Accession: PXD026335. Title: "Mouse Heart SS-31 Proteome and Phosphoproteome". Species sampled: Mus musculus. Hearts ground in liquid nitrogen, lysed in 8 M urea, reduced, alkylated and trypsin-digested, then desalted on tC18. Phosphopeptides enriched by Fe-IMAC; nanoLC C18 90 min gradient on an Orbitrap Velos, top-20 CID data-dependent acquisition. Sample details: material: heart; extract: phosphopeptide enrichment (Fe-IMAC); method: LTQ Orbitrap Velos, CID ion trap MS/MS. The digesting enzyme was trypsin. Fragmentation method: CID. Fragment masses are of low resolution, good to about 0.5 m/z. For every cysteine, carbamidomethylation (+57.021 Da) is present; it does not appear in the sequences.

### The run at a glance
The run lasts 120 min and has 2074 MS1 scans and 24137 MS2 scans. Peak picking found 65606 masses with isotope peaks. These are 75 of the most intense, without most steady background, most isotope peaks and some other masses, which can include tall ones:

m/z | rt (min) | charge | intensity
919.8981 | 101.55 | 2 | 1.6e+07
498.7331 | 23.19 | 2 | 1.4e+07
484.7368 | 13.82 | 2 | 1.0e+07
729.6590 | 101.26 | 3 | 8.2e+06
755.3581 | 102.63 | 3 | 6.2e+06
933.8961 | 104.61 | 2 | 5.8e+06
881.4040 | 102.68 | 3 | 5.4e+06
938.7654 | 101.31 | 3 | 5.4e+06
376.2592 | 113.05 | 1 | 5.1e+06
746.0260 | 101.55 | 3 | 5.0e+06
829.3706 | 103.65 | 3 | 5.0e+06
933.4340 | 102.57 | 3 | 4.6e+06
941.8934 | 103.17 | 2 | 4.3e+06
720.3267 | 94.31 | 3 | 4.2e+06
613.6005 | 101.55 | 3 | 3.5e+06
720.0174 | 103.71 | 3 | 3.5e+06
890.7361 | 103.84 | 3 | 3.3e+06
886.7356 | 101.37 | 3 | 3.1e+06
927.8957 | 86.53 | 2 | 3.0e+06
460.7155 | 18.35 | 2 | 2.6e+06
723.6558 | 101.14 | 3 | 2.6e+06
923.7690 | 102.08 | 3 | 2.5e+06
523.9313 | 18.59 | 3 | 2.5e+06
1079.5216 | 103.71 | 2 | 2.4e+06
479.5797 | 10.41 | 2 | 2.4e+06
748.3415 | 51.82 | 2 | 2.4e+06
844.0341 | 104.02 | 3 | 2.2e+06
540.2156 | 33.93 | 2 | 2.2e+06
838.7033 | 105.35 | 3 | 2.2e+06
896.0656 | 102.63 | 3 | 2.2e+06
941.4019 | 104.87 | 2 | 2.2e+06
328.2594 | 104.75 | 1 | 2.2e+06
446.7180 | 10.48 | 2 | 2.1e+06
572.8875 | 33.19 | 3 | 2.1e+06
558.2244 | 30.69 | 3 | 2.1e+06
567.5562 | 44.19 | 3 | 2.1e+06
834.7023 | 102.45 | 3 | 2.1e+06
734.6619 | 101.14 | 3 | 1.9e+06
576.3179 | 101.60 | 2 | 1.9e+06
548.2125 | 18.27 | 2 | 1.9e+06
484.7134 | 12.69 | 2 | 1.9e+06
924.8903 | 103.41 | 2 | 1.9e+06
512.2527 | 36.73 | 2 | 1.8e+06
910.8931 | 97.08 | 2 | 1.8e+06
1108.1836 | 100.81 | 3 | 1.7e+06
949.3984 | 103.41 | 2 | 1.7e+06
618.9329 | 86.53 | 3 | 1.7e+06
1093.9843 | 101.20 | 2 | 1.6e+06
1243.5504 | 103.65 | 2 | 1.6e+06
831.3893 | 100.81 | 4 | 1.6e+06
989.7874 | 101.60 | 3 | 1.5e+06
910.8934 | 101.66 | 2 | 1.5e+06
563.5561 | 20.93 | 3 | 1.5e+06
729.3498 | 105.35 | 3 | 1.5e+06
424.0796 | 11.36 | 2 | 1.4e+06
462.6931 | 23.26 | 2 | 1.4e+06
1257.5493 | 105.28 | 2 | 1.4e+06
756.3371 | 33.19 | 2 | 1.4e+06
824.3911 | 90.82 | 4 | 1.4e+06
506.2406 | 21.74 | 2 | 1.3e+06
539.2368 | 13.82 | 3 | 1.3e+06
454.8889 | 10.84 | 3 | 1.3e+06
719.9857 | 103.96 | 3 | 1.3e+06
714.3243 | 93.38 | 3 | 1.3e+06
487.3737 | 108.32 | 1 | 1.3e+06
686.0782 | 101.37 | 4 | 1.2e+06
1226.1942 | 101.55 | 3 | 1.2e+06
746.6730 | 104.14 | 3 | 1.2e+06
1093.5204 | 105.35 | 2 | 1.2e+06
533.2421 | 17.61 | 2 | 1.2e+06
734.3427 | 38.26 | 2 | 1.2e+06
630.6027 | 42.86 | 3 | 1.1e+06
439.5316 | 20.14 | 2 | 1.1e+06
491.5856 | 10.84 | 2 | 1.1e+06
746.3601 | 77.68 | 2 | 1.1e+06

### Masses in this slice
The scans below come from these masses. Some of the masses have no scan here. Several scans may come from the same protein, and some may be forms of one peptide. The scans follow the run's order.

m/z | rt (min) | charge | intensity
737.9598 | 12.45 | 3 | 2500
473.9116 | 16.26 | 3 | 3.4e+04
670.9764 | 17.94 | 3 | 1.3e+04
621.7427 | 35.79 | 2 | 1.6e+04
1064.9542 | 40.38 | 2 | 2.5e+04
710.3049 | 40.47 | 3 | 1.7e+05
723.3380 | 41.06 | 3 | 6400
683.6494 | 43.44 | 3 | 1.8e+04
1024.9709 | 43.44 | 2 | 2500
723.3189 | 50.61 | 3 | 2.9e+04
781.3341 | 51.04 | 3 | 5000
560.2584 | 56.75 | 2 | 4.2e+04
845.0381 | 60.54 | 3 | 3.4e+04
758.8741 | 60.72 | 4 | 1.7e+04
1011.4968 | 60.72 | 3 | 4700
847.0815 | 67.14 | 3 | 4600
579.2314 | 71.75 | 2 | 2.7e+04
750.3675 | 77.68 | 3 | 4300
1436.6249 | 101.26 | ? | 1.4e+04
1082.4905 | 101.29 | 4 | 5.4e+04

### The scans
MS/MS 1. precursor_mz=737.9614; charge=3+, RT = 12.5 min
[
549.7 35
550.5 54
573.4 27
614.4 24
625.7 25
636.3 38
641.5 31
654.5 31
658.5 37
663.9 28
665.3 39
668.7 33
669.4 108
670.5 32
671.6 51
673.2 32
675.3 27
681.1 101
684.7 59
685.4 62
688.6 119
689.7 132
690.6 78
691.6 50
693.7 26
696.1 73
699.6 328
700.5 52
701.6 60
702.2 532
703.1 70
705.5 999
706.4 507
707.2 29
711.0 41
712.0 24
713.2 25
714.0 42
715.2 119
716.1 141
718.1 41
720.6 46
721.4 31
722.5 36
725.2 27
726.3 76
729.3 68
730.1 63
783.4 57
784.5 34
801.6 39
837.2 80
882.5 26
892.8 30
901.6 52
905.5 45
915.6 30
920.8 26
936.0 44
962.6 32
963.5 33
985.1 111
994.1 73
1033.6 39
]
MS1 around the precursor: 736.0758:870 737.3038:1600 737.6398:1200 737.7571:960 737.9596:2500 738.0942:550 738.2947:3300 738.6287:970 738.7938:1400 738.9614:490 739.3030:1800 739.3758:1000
Top candidate: unknown

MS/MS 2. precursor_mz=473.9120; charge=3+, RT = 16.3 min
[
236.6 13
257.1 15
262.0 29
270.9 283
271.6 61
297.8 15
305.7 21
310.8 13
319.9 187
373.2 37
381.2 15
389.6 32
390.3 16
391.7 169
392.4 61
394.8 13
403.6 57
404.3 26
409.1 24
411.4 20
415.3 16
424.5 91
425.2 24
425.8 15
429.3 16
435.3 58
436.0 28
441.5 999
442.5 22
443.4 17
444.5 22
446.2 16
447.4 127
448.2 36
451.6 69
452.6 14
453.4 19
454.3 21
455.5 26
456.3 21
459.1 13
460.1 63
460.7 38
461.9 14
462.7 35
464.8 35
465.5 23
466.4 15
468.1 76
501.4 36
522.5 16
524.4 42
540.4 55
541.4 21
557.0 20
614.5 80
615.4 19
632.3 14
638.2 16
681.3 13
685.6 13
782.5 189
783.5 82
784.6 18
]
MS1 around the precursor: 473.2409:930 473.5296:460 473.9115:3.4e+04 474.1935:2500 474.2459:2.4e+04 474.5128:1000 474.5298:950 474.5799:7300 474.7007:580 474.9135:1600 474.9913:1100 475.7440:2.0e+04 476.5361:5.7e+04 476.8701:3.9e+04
Top candidate: RTGRS[Phospho]PALQPTR, 90%; RT[Phospho]GRSPALQPTR, 5%
Ion assignments, taking the likeliest candidate: b5-H3PO4^2 270.9, y3 373.2, y7^2 391.7, b8-H3PO4^2 411.4, prec-H3PO4^3 441.5, b4-NH3 454.3, y4 501.4, b5-H3PO4 540.4, b5-H3PO4 13C 541.4, y5 614.5, y5 13C 615.4, y7 782.5, y7 13C 783.5

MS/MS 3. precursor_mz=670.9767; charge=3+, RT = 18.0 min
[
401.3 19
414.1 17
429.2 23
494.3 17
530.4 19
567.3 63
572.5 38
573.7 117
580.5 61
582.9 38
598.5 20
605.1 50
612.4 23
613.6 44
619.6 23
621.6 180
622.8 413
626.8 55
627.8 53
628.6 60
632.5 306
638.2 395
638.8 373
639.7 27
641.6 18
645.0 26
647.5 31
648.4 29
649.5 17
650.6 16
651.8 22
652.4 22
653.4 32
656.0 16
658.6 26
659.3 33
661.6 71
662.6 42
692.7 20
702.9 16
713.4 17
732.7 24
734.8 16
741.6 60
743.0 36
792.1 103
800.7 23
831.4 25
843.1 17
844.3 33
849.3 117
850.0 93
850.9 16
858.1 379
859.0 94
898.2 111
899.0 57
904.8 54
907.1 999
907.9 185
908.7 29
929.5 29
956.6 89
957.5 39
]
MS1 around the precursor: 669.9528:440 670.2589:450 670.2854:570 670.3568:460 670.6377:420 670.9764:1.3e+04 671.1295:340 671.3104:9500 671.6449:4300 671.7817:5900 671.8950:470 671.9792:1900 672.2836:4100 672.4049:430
Top candidate: VVDDTEPVRQSS[Phospho]EREGK, 55%; VVDDTEPVRQS[Phospho]SEREGK, 40%
Ion assignments, taking the likeliest candidate: b4 429.2, prec-H3PO4^3 638.8, b6 659.3, y12^2 741.6, y13-H3PO4^2 743.0, y13^2 792.1, y14^2 849.3, y15-H3PO4^2 858.1, y15-H2O^2 898.2, y15^2 907.1, y16^2 956.6

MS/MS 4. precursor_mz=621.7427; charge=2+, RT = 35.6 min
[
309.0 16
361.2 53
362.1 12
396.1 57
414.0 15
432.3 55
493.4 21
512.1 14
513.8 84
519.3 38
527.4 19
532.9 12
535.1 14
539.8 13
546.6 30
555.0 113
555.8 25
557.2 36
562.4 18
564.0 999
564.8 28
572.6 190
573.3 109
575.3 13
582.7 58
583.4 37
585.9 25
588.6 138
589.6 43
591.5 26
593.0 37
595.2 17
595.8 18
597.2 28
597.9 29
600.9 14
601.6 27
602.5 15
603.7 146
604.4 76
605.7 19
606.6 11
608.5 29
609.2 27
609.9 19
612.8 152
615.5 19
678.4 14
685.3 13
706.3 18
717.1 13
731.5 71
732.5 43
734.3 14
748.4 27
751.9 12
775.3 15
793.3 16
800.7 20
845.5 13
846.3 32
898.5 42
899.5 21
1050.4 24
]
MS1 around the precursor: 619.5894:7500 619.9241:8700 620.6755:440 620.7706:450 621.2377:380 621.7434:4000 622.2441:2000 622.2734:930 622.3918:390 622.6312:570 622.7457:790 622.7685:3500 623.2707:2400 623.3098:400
Top candidate: ESQS[Phospho]PDSAWR, 98%
Ion assignments: y2 361.2, y2 13C 362.1, y3 432.3, y8^2 513.8, y4 519.3, prec-H3PO4^2 572.6, b5 609.2, prec-H2O^2 612.8, y6 731.5, y6 13C 732.5, y7 898.5, y7 13C 899.5, b9-H2O 1050.4

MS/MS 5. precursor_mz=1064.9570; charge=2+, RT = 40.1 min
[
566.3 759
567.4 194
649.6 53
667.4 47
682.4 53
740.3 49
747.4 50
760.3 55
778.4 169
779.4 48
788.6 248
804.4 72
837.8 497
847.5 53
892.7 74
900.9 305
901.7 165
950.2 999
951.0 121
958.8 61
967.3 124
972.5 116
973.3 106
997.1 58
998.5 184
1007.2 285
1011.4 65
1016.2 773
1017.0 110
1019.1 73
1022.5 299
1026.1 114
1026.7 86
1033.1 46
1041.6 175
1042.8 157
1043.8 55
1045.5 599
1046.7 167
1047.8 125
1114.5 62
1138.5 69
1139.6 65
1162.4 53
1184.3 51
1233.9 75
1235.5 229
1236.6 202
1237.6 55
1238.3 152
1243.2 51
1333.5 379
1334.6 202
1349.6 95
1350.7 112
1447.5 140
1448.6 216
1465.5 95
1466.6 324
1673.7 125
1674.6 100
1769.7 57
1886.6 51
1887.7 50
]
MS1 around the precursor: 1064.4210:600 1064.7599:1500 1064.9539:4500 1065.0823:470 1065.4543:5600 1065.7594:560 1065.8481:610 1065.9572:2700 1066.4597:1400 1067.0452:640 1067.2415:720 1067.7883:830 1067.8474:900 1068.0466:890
Top candidate: ETPQPEGGPPS[Phospho]PAGT[Phospho]PPQPK, 99%
Ion assignments: y5 566.3, y5 13C 567.4, y12^2 667.4, b6 682.4, y15-H3PO4^2 740.3, y6 747.4, b8-H2O 778.4, y15^2 or y16-H3PO4^2 788.6, y7 804.4, y16^2 837.8, y18-H3PO4^2 900.9, y18^2 950.2, y9 972.5, prec-H3PO4^2 1016.2, y10-H3PO4 1041.6, y11-H3PO4 1138.5, y12-H3PO4 1235.5, y12 1333.5, y12 13C 1334.6, y14-H3PO4 1349.6, y14 1447.5, b15-H3PO4 1465.5, y16 1673.7, y16 13C 1674.6

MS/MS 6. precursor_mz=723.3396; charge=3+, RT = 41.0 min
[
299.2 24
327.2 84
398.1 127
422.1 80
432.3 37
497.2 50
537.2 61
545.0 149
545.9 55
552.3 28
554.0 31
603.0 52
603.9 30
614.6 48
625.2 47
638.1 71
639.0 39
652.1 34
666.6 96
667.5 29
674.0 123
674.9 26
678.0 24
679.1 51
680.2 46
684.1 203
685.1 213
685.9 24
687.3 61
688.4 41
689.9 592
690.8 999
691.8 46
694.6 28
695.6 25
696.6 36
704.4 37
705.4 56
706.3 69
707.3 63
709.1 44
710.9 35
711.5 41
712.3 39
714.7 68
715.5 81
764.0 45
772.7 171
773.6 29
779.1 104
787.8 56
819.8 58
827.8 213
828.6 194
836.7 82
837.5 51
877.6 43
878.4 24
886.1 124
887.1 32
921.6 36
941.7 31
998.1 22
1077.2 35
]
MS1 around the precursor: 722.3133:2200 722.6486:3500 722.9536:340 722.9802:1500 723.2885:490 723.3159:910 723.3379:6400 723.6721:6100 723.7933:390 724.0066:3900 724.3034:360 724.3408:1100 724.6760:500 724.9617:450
Top candidate: [Gln->pyro-Glu]-QGSAAVQNGPAGHNRDS[Phospho]VALR, 90%
Ion assignments: b4 327.2, b5 398.1, b6 497.2, y10-H3PO4^2 554.0, y10^2 603.0, y13-H3PO4^2 666.6, prec-H3PO4^3 690.8, y13^2 715.5, y14^2 or b16^2 772.7, y15-NH3^2 or y15-H2O^2 827.8, y15^2 or y16-H3PO4^2 836.7, y16^2 886.1, y17^2 921.6

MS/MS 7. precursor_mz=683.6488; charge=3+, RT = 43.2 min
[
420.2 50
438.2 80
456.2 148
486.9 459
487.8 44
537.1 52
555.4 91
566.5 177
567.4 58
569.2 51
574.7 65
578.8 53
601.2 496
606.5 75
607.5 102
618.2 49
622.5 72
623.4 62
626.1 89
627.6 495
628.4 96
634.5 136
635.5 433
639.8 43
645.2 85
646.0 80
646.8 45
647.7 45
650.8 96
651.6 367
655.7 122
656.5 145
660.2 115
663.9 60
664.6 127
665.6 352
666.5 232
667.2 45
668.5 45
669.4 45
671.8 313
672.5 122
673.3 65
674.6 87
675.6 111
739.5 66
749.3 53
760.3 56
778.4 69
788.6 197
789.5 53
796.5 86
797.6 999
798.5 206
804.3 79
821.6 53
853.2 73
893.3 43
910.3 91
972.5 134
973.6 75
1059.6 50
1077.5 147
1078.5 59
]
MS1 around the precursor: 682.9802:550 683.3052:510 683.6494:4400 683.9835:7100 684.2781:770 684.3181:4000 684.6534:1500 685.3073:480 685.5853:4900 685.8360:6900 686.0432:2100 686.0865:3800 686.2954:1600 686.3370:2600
Against scan 5, the neutral mass is about 79.97 Da lighter. The peaks in common include that scan's y5, y7 and y9. Moved by the same mass, divided by the ion's charge: scan 5's y12^2 to 627.6, y16^2 to 797.6, y18^2 to 910.3.
Top candidate: ETPQPEGGPPSPAGT[Phospho]PPQPK, 98%
Ion assignments: b4 456.2, b10-H2O^2 or y9^2 486.9, y5 566.5, y5 13C 567.4, y12^2 627.6, y14-H3PO4^2 635.5, y13^2 655.7, b7 739.5, b8-H2O 778.4, b8 796.5, y16^2 797.6, y7 804.3, b9 893.3, y18^2 910.3, y9 972.5, y9 13C 973.6, y10 1059.6, b11 1077.5, b11 13C 1078.5

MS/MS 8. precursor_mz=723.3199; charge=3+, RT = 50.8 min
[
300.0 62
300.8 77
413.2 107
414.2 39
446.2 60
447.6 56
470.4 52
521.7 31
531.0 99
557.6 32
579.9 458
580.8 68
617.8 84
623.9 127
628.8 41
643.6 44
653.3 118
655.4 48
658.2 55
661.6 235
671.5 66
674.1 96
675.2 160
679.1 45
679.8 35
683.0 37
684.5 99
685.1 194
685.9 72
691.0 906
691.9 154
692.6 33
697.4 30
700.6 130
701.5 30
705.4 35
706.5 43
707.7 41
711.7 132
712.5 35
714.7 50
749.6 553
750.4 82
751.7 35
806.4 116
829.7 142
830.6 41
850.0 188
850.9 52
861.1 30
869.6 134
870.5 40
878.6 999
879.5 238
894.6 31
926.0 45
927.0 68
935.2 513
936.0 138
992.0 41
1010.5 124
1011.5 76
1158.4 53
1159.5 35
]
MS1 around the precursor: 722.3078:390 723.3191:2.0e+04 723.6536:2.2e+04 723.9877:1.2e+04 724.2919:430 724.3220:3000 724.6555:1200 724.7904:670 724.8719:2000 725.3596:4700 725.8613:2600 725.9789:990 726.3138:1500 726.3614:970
Top candidate: DALLGSNPNKPS[Phospho]PPSS[Phospho]PSSR, 80%; DALLGSNPNKPS[Phospho]PPS[Phospho]SPSSR, 15%
Ion assignments, taking the likeliest candidate: b3 300.0, b4 413.2, b4 13C 414.2, y4 446.2, b5 470.4, y10-H3PO4^2 or y9^2 531.0, y10^2 579.9, y17^3 623.9, b7-H2O 653.3, y18^3 661.6, b7 671.5, y19^3 685.1, prec-H3PO4^3 691.0, y13-H3PO4^2 or y12^2 700.6, y13^2 749.6, y14^2 806.4, y16-H3PO4^2 829.7, y15^2 850.0, y16-H2O^2 869.6, y16^2 878.6, y8 894.6, y17^2 935.2, b10 1010.5, b10 13C 1011.5, y10 1158.4, y10 13C 1159.5

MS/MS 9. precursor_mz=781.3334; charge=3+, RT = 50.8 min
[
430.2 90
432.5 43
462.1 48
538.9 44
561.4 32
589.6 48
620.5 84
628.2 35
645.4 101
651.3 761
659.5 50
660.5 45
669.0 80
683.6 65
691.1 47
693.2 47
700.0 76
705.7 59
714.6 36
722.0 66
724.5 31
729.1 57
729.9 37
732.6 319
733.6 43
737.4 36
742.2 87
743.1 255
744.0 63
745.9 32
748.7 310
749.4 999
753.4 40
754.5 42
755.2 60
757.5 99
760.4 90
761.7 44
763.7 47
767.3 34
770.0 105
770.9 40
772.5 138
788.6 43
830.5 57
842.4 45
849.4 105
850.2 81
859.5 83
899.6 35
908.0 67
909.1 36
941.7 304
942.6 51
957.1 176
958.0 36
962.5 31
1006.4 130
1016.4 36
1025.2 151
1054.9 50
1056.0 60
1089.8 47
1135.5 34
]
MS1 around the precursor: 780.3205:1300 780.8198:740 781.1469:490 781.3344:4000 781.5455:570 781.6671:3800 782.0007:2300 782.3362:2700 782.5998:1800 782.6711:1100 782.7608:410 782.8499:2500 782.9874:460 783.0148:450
Top candidate: KAVS[Phospho]MHEVNMEM[Oxidation]AENDPVSK, 95%
Ion assignments: y4 430.2, b12-H3PO4^2 693.2, b12^2 742.2, prec-H3PO4^3 748.7, b15-H3PO4^2 850.2, y8 859.5, b16-H3PO4^2 908.0, b16^2 957.1, b8 962.5, y9 1006.4, b18^2 1054.9, y10 1135.5

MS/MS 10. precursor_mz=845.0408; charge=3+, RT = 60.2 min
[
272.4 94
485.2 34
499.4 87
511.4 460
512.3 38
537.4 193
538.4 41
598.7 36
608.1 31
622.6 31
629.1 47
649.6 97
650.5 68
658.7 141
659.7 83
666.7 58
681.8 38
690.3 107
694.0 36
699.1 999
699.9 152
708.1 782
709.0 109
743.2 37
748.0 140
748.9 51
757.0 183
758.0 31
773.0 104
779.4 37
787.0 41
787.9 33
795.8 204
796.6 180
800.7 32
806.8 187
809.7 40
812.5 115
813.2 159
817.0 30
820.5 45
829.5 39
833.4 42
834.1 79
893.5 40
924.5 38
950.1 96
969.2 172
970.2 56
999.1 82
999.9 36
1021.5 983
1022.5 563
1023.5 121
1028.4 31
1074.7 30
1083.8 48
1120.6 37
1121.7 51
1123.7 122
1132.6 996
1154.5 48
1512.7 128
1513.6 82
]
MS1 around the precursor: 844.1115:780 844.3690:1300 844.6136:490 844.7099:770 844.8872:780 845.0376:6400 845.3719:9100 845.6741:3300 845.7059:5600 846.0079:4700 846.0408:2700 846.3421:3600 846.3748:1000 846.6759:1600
Top candidate: RS[Phospho]DSAPPS[Phospho]PVSATVPEEEPPAPR, 45%; RSDS[Phospho]APPS[Phospho]PVSATVPEEEPPAPR, 40%
Ion assignments, taking the likeliest candidate: y2 272.4, b5-H3PO4 499.4, y9^2 511.4, y5 537.4, y5 13C 538.4, b12-H3PO4^2 608.1, b13-H3PO4^2 658.7, y13^2 690.3, b14-H3PO4^2 708.1, b14-H2O^2 748.0, b14^2 757.0, y15-H2O^2 779.4, prec-H3PO4^3 812.5, y8 924.5, b18-H3PO4^2 950.1, y18^2 969.2, b18^2 or y20-H3PO4^2 999.1, y9 1021.5, y9 13C 1022.5, y10 1120.6, b10 1154.5, b14 1512.7, b14 13C 1513.6

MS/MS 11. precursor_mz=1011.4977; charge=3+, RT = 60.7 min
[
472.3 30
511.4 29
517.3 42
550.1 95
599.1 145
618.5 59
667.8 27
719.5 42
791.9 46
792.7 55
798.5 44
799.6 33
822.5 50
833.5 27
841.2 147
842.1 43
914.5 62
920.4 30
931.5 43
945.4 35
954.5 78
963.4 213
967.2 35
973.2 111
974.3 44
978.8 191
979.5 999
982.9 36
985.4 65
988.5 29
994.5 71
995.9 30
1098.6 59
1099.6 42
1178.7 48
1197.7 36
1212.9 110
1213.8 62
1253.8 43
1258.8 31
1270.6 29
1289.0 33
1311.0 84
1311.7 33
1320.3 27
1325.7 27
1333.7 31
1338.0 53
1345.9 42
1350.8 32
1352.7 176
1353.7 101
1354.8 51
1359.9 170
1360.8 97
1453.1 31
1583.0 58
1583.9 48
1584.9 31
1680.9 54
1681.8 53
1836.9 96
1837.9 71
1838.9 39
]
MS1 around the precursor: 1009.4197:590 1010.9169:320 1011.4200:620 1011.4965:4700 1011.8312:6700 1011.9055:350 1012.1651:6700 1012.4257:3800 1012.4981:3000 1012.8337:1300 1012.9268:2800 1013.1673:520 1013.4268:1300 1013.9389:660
Top candidate: RSDSAPPSPVSATVPEEEPPAPRS[Phospho]PVPAK, 99%
Ion assignments: y5 511.4, b5 517.3, y11-H3PO4^2 or y10^2 550.1, y11^2 599.1, y15-H3PO4^2 791.9, b8 798.5, y8-H3PO4 833.5, y15^2 841.2, y8-NH3 914.5, y8 931.5, prec-H3PO4^3 978.8, y9-NH3 985.4, b10 994.5, y11-H3PO4 1098.6, b24-H3PO4^2 1212.9, b13 1253.8, y24^2 1258.8, y26-H3PO4^2 1289.0, b26-H3PO4^2 1311.0, y12 1325.7, b14 1352.7, b14 13C 1353.7, b26^2 1359.9, y15-H3PO4 1583.0, y15 1680.9, b18 1836.9, b18 13C 1837.9

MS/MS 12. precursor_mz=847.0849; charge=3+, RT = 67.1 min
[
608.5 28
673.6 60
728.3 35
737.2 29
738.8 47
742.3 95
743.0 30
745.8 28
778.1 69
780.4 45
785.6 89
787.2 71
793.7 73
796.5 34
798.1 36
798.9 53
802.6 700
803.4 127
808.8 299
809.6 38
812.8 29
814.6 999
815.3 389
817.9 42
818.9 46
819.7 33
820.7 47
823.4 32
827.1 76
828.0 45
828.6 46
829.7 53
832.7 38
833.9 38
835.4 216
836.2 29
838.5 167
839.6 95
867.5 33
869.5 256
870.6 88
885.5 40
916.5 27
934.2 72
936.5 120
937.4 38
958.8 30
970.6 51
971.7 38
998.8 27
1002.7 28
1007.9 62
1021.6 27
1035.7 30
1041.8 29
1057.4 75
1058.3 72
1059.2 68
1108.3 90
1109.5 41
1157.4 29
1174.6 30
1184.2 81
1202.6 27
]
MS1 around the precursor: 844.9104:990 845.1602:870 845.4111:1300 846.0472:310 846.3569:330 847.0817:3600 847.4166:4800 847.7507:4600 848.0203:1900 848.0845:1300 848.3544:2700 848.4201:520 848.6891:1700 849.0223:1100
Top candidate: [Acetyl]-ALVTVSRS[Phospho]PPASGHSTPVGPTQDR, 40%; [Acetyl]-ALVTVS[Phospho]RSPPASGHSTPVGPTQDR, 20%; [Acetyl]-ALVT[Phospho]VSRSPPASGHSTPVGPTQDR, 15%; [Acetyl]-ALVTVSRSPPAS[Phospho]GHSTPVGPTQDR, 5%
Ion assignments, taking the likeliest candidate: b14^2 742.3, b15^2 785.6, b16-H3PO4^2 787.2, y16^2 802.6, prec-H3PO4^3 814.6, b17-H3PO4^2 835.4, b8-H3PO4 838.5, b8-H3PO4 13C 839.6, y8 869.5, y8 13C 870.6, b8 936.5, b8 13C 937.4, y9 970.6, y9 13C 971.7

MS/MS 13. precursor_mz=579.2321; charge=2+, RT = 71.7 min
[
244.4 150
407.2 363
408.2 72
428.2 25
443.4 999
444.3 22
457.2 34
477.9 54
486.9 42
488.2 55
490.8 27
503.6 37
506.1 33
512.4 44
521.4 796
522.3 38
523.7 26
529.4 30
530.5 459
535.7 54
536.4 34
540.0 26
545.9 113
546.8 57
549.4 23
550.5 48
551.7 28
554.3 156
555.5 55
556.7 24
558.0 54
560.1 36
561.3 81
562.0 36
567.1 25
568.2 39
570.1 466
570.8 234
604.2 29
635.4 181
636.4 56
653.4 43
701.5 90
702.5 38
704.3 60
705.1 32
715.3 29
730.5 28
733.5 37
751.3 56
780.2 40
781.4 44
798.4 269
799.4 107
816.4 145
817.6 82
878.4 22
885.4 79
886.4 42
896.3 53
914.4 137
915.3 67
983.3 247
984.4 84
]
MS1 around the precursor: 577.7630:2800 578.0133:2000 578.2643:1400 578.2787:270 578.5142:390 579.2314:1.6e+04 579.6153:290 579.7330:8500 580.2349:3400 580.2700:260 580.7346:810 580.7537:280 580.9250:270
Top candidate: SSS[Phospho]DFFYPK, 95%
Ion assignments: y2 244.4, y3 407.2, y3 13C 408.2, y7-H3PO4^2 443.4, b4 457.2, b5-H3PO4 506.1, prec-H3PO4^2 530.5, y4 554.3, y4 13C 555.5, prec-H2O^2 570.1, b5 604.2, b6-H3PO4 653.4, y5 701.5, y5 13C 702.5, b6 751.3, y6-H2O 798.4, y6-H2O 13C 799.4, y6 or b7-H3PO4 816.4, y7-H3PO4 885.4, y7-H3PO4 13C 886.4, b7-H2O 896.3, b7 914.4, b7 13C 915.3, y7 983.3, y7 13C 984.4

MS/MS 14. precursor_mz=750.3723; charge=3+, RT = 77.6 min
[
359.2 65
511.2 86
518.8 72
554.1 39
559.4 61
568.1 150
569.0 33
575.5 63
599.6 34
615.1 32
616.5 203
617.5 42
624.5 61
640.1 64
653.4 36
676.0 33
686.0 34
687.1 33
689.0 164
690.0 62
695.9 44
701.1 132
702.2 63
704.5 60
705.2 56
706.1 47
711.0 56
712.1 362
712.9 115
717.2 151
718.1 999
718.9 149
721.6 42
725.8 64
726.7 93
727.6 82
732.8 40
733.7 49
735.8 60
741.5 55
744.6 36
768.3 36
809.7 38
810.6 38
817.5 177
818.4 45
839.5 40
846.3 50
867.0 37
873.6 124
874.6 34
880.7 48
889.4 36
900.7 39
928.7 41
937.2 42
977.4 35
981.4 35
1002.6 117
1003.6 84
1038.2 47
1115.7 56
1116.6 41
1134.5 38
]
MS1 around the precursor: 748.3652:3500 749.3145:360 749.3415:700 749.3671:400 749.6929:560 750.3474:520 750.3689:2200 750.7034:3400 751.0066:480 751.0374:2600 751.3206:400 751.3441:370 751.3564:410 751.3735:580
Top candidate: PAQS[Phospho]ASRENLLEEQGSIALR, 70%; PAQSAS[Phospho]RENLLEEQGSIALR, 25%
Ion assignments, taking the likeliest candidate: y3 359.2, b9^2 511.2, b10-H3PO4^2 518.8, y5 559.4, b10^2 568.1, b11-H3PO4^2 575.5, y6 616.5, y6 13C 617.5, b11^2 624.5, b12-H3PO4^2 640.1, b12^2 689.0, b13-H3PO4^2 704.5, y19-H2O^3 712.1, prec-H3PO4^3 718.1, b14^2 817.5, y8 873.6, y8 13C 874.6, y9 1002.6, y9 13C 1003.6, b19^2 1038.2, y10 1115.7, b10 1134.5

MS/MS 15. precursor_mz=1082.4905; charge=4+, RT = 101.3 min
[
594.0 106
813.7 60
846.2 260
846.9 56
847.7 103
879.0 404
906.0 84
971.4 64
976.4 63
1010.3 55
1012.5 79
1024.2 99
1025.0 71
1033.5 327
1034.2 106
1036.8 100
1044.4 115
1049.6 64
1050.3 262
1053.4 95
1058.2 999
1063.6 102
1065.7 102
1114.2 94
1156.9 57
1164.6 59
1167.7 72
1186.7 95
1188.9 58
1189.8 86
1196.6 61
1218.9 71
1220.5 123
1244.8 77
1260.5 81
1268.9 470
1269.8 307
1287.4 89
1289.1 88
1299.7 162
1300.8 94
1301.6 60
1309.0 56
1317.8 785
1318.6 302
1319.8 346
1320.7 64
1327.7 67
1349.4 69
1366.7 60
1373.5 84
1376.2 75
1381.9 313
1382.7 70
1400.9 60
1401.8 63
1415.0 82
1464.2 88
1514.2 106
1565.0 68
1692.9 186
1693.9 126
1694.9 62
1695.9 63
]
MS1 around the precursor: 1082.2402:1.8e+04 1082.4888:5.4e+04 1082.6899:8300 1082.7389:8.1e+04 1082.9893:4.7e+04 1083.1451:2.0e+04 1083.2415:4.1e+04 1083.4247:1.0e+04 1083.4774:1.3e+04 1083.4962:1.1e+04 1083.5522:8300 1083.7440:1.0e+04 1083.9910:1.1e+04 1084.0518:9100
Top candidate: AIYDIERPDLITYEPFYTSGYEDKQERQ[Deamidated]S[Phospho]LGES[Phospho]PR, 40%; AIYDIERPDLITYEPFYTSGYEDKQ[Deamidated]ERQS[Phospho]LGES[Phospho]PR, 15%; AIYDIERPDLITYEPFYTSGYEDKQERQS[Phospho]LGES[Phospho]PR with an M+1 precursor, 15%; AIYDIERPDLITYEPFYTS[Phospho]GYEDKQERQSLGES[Phospho]PR with an M+1 precursor, 10%
Ion assignments, taking the likeliest candidate: b10^2 594.0, y21^3 879.0, y16-H3PO4^2 971.4, y24^3 1010.3, y8 1034.2, b17^2 1050.3, prec-H3PO4^4 1058.2, y18-H3PO4^2 1065.7, b10 1186.7, y20-H3PO4^2 1220.5, y20-H2O^2 1260.5, y31^3 1289.1, b11 1299.7, b11 13C 1300.8, y21^2 1317.8, y33^3 1381.9, b12 1400.9, b12 13C 1401.8, y23-H3PO4^2 1415.0, y23^2 1464.2, b14 1692.9, b14 13C 1693.9

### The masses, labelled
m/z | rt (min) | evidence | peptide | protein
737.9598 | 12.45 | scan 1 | unlabelled | -
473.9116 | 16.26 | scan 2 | RTGRS[Phospho]PALQPTR (site uncertain) | a variant or close relative of Ablim1
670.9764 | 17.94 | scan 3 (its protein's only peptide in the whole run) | VVDDTEPVRQSS[Phospho]EREGK (site uncertain) | Dst (or a close relative) (rests on one peptide)
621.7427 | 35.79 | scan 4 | ESQS[Phospho]PDSAWR | Sorbs2
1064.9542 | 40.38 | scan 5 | ETPQPEGGPPS[Phospho]PAGT[Phospho]PPQPK | Jph2
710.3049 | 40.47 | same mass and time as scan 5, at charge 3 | ETPQPEGGPPS[Phospho]PAGT[Phospho]PPQPK | Jph2
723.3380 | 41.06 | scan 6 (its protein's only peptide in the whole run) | [Gln->pyro-Glu]-QGSAAVQNGPAGHNRDS[Phospho]VALR | Rftn1 (rests on one peptide)
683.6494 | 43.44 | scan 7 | ETPQPEGGPPSPAGT[Phospho]PPQPK | Jph2
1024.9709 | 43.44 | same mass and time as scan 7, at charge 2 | ETPQPEGGPPSPAGT[Phospho]PPQPK | Jph2
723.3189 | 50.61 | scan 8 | DALLGSNPNKPS[Phospho]PPSS[Phospho]PSSR (site uncertain) | Myom1
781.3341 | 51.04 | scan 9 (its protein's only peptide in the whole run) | KAVS[Phospho]MHEVNMEM[Oxidation]AENDPVSK | Slc8a1 (rests on one peptide)
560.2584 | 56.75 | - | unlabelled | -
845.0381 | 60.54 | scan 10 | RS[Phospho]DSAPPS[Phospho]PVSATVPEEEPPAPR (site uncertain) | Jph2
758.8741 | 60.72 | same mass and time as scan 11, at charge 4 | RSDSAPPSPVSATVPEEEPPAPRS[Phospho]PVPAK | Jph2
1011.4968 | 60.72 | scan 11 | RSDSAPPSPVSATVPEEEPPAPRS[Phospho]PVPAK | Jph2
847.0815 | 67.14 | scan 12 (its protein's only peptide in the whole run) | [Acetyl]-ALVTVSRS[Phospho]PPASGHSTPVGPTQDR (site uncertain) | Ssh3 (rests on one peptide)
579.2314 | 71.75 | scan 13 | SSS[Phospho]DFFYPK | Ablim1
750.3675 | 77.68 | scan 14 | PAQS[Phospho]ASRENLLEEQGSIALR (site uncertain) | Sptan1
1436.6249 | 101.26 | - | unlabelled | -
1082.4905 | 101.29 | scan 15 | AIYDIERPDLITYEPFYTSGYEDKQERQ[Deamidated]S[Phospho]LGES[Phospho]PR (only a guess) | Ablim1, if the peptide is right

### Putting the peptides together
- Scans 2 and 13: 2 peptides of Actin-binding LIM protein 1 (Ablim1, Q8K4G5) or of its close relatives. Scan 15 may belong here too.
- Scans 5, 7, 10 and 11: 3 peptides of Junctophilin-2 (Jph2, Q9ET78). These scans cover residues 469-488 and 590-618 of its 696 residues.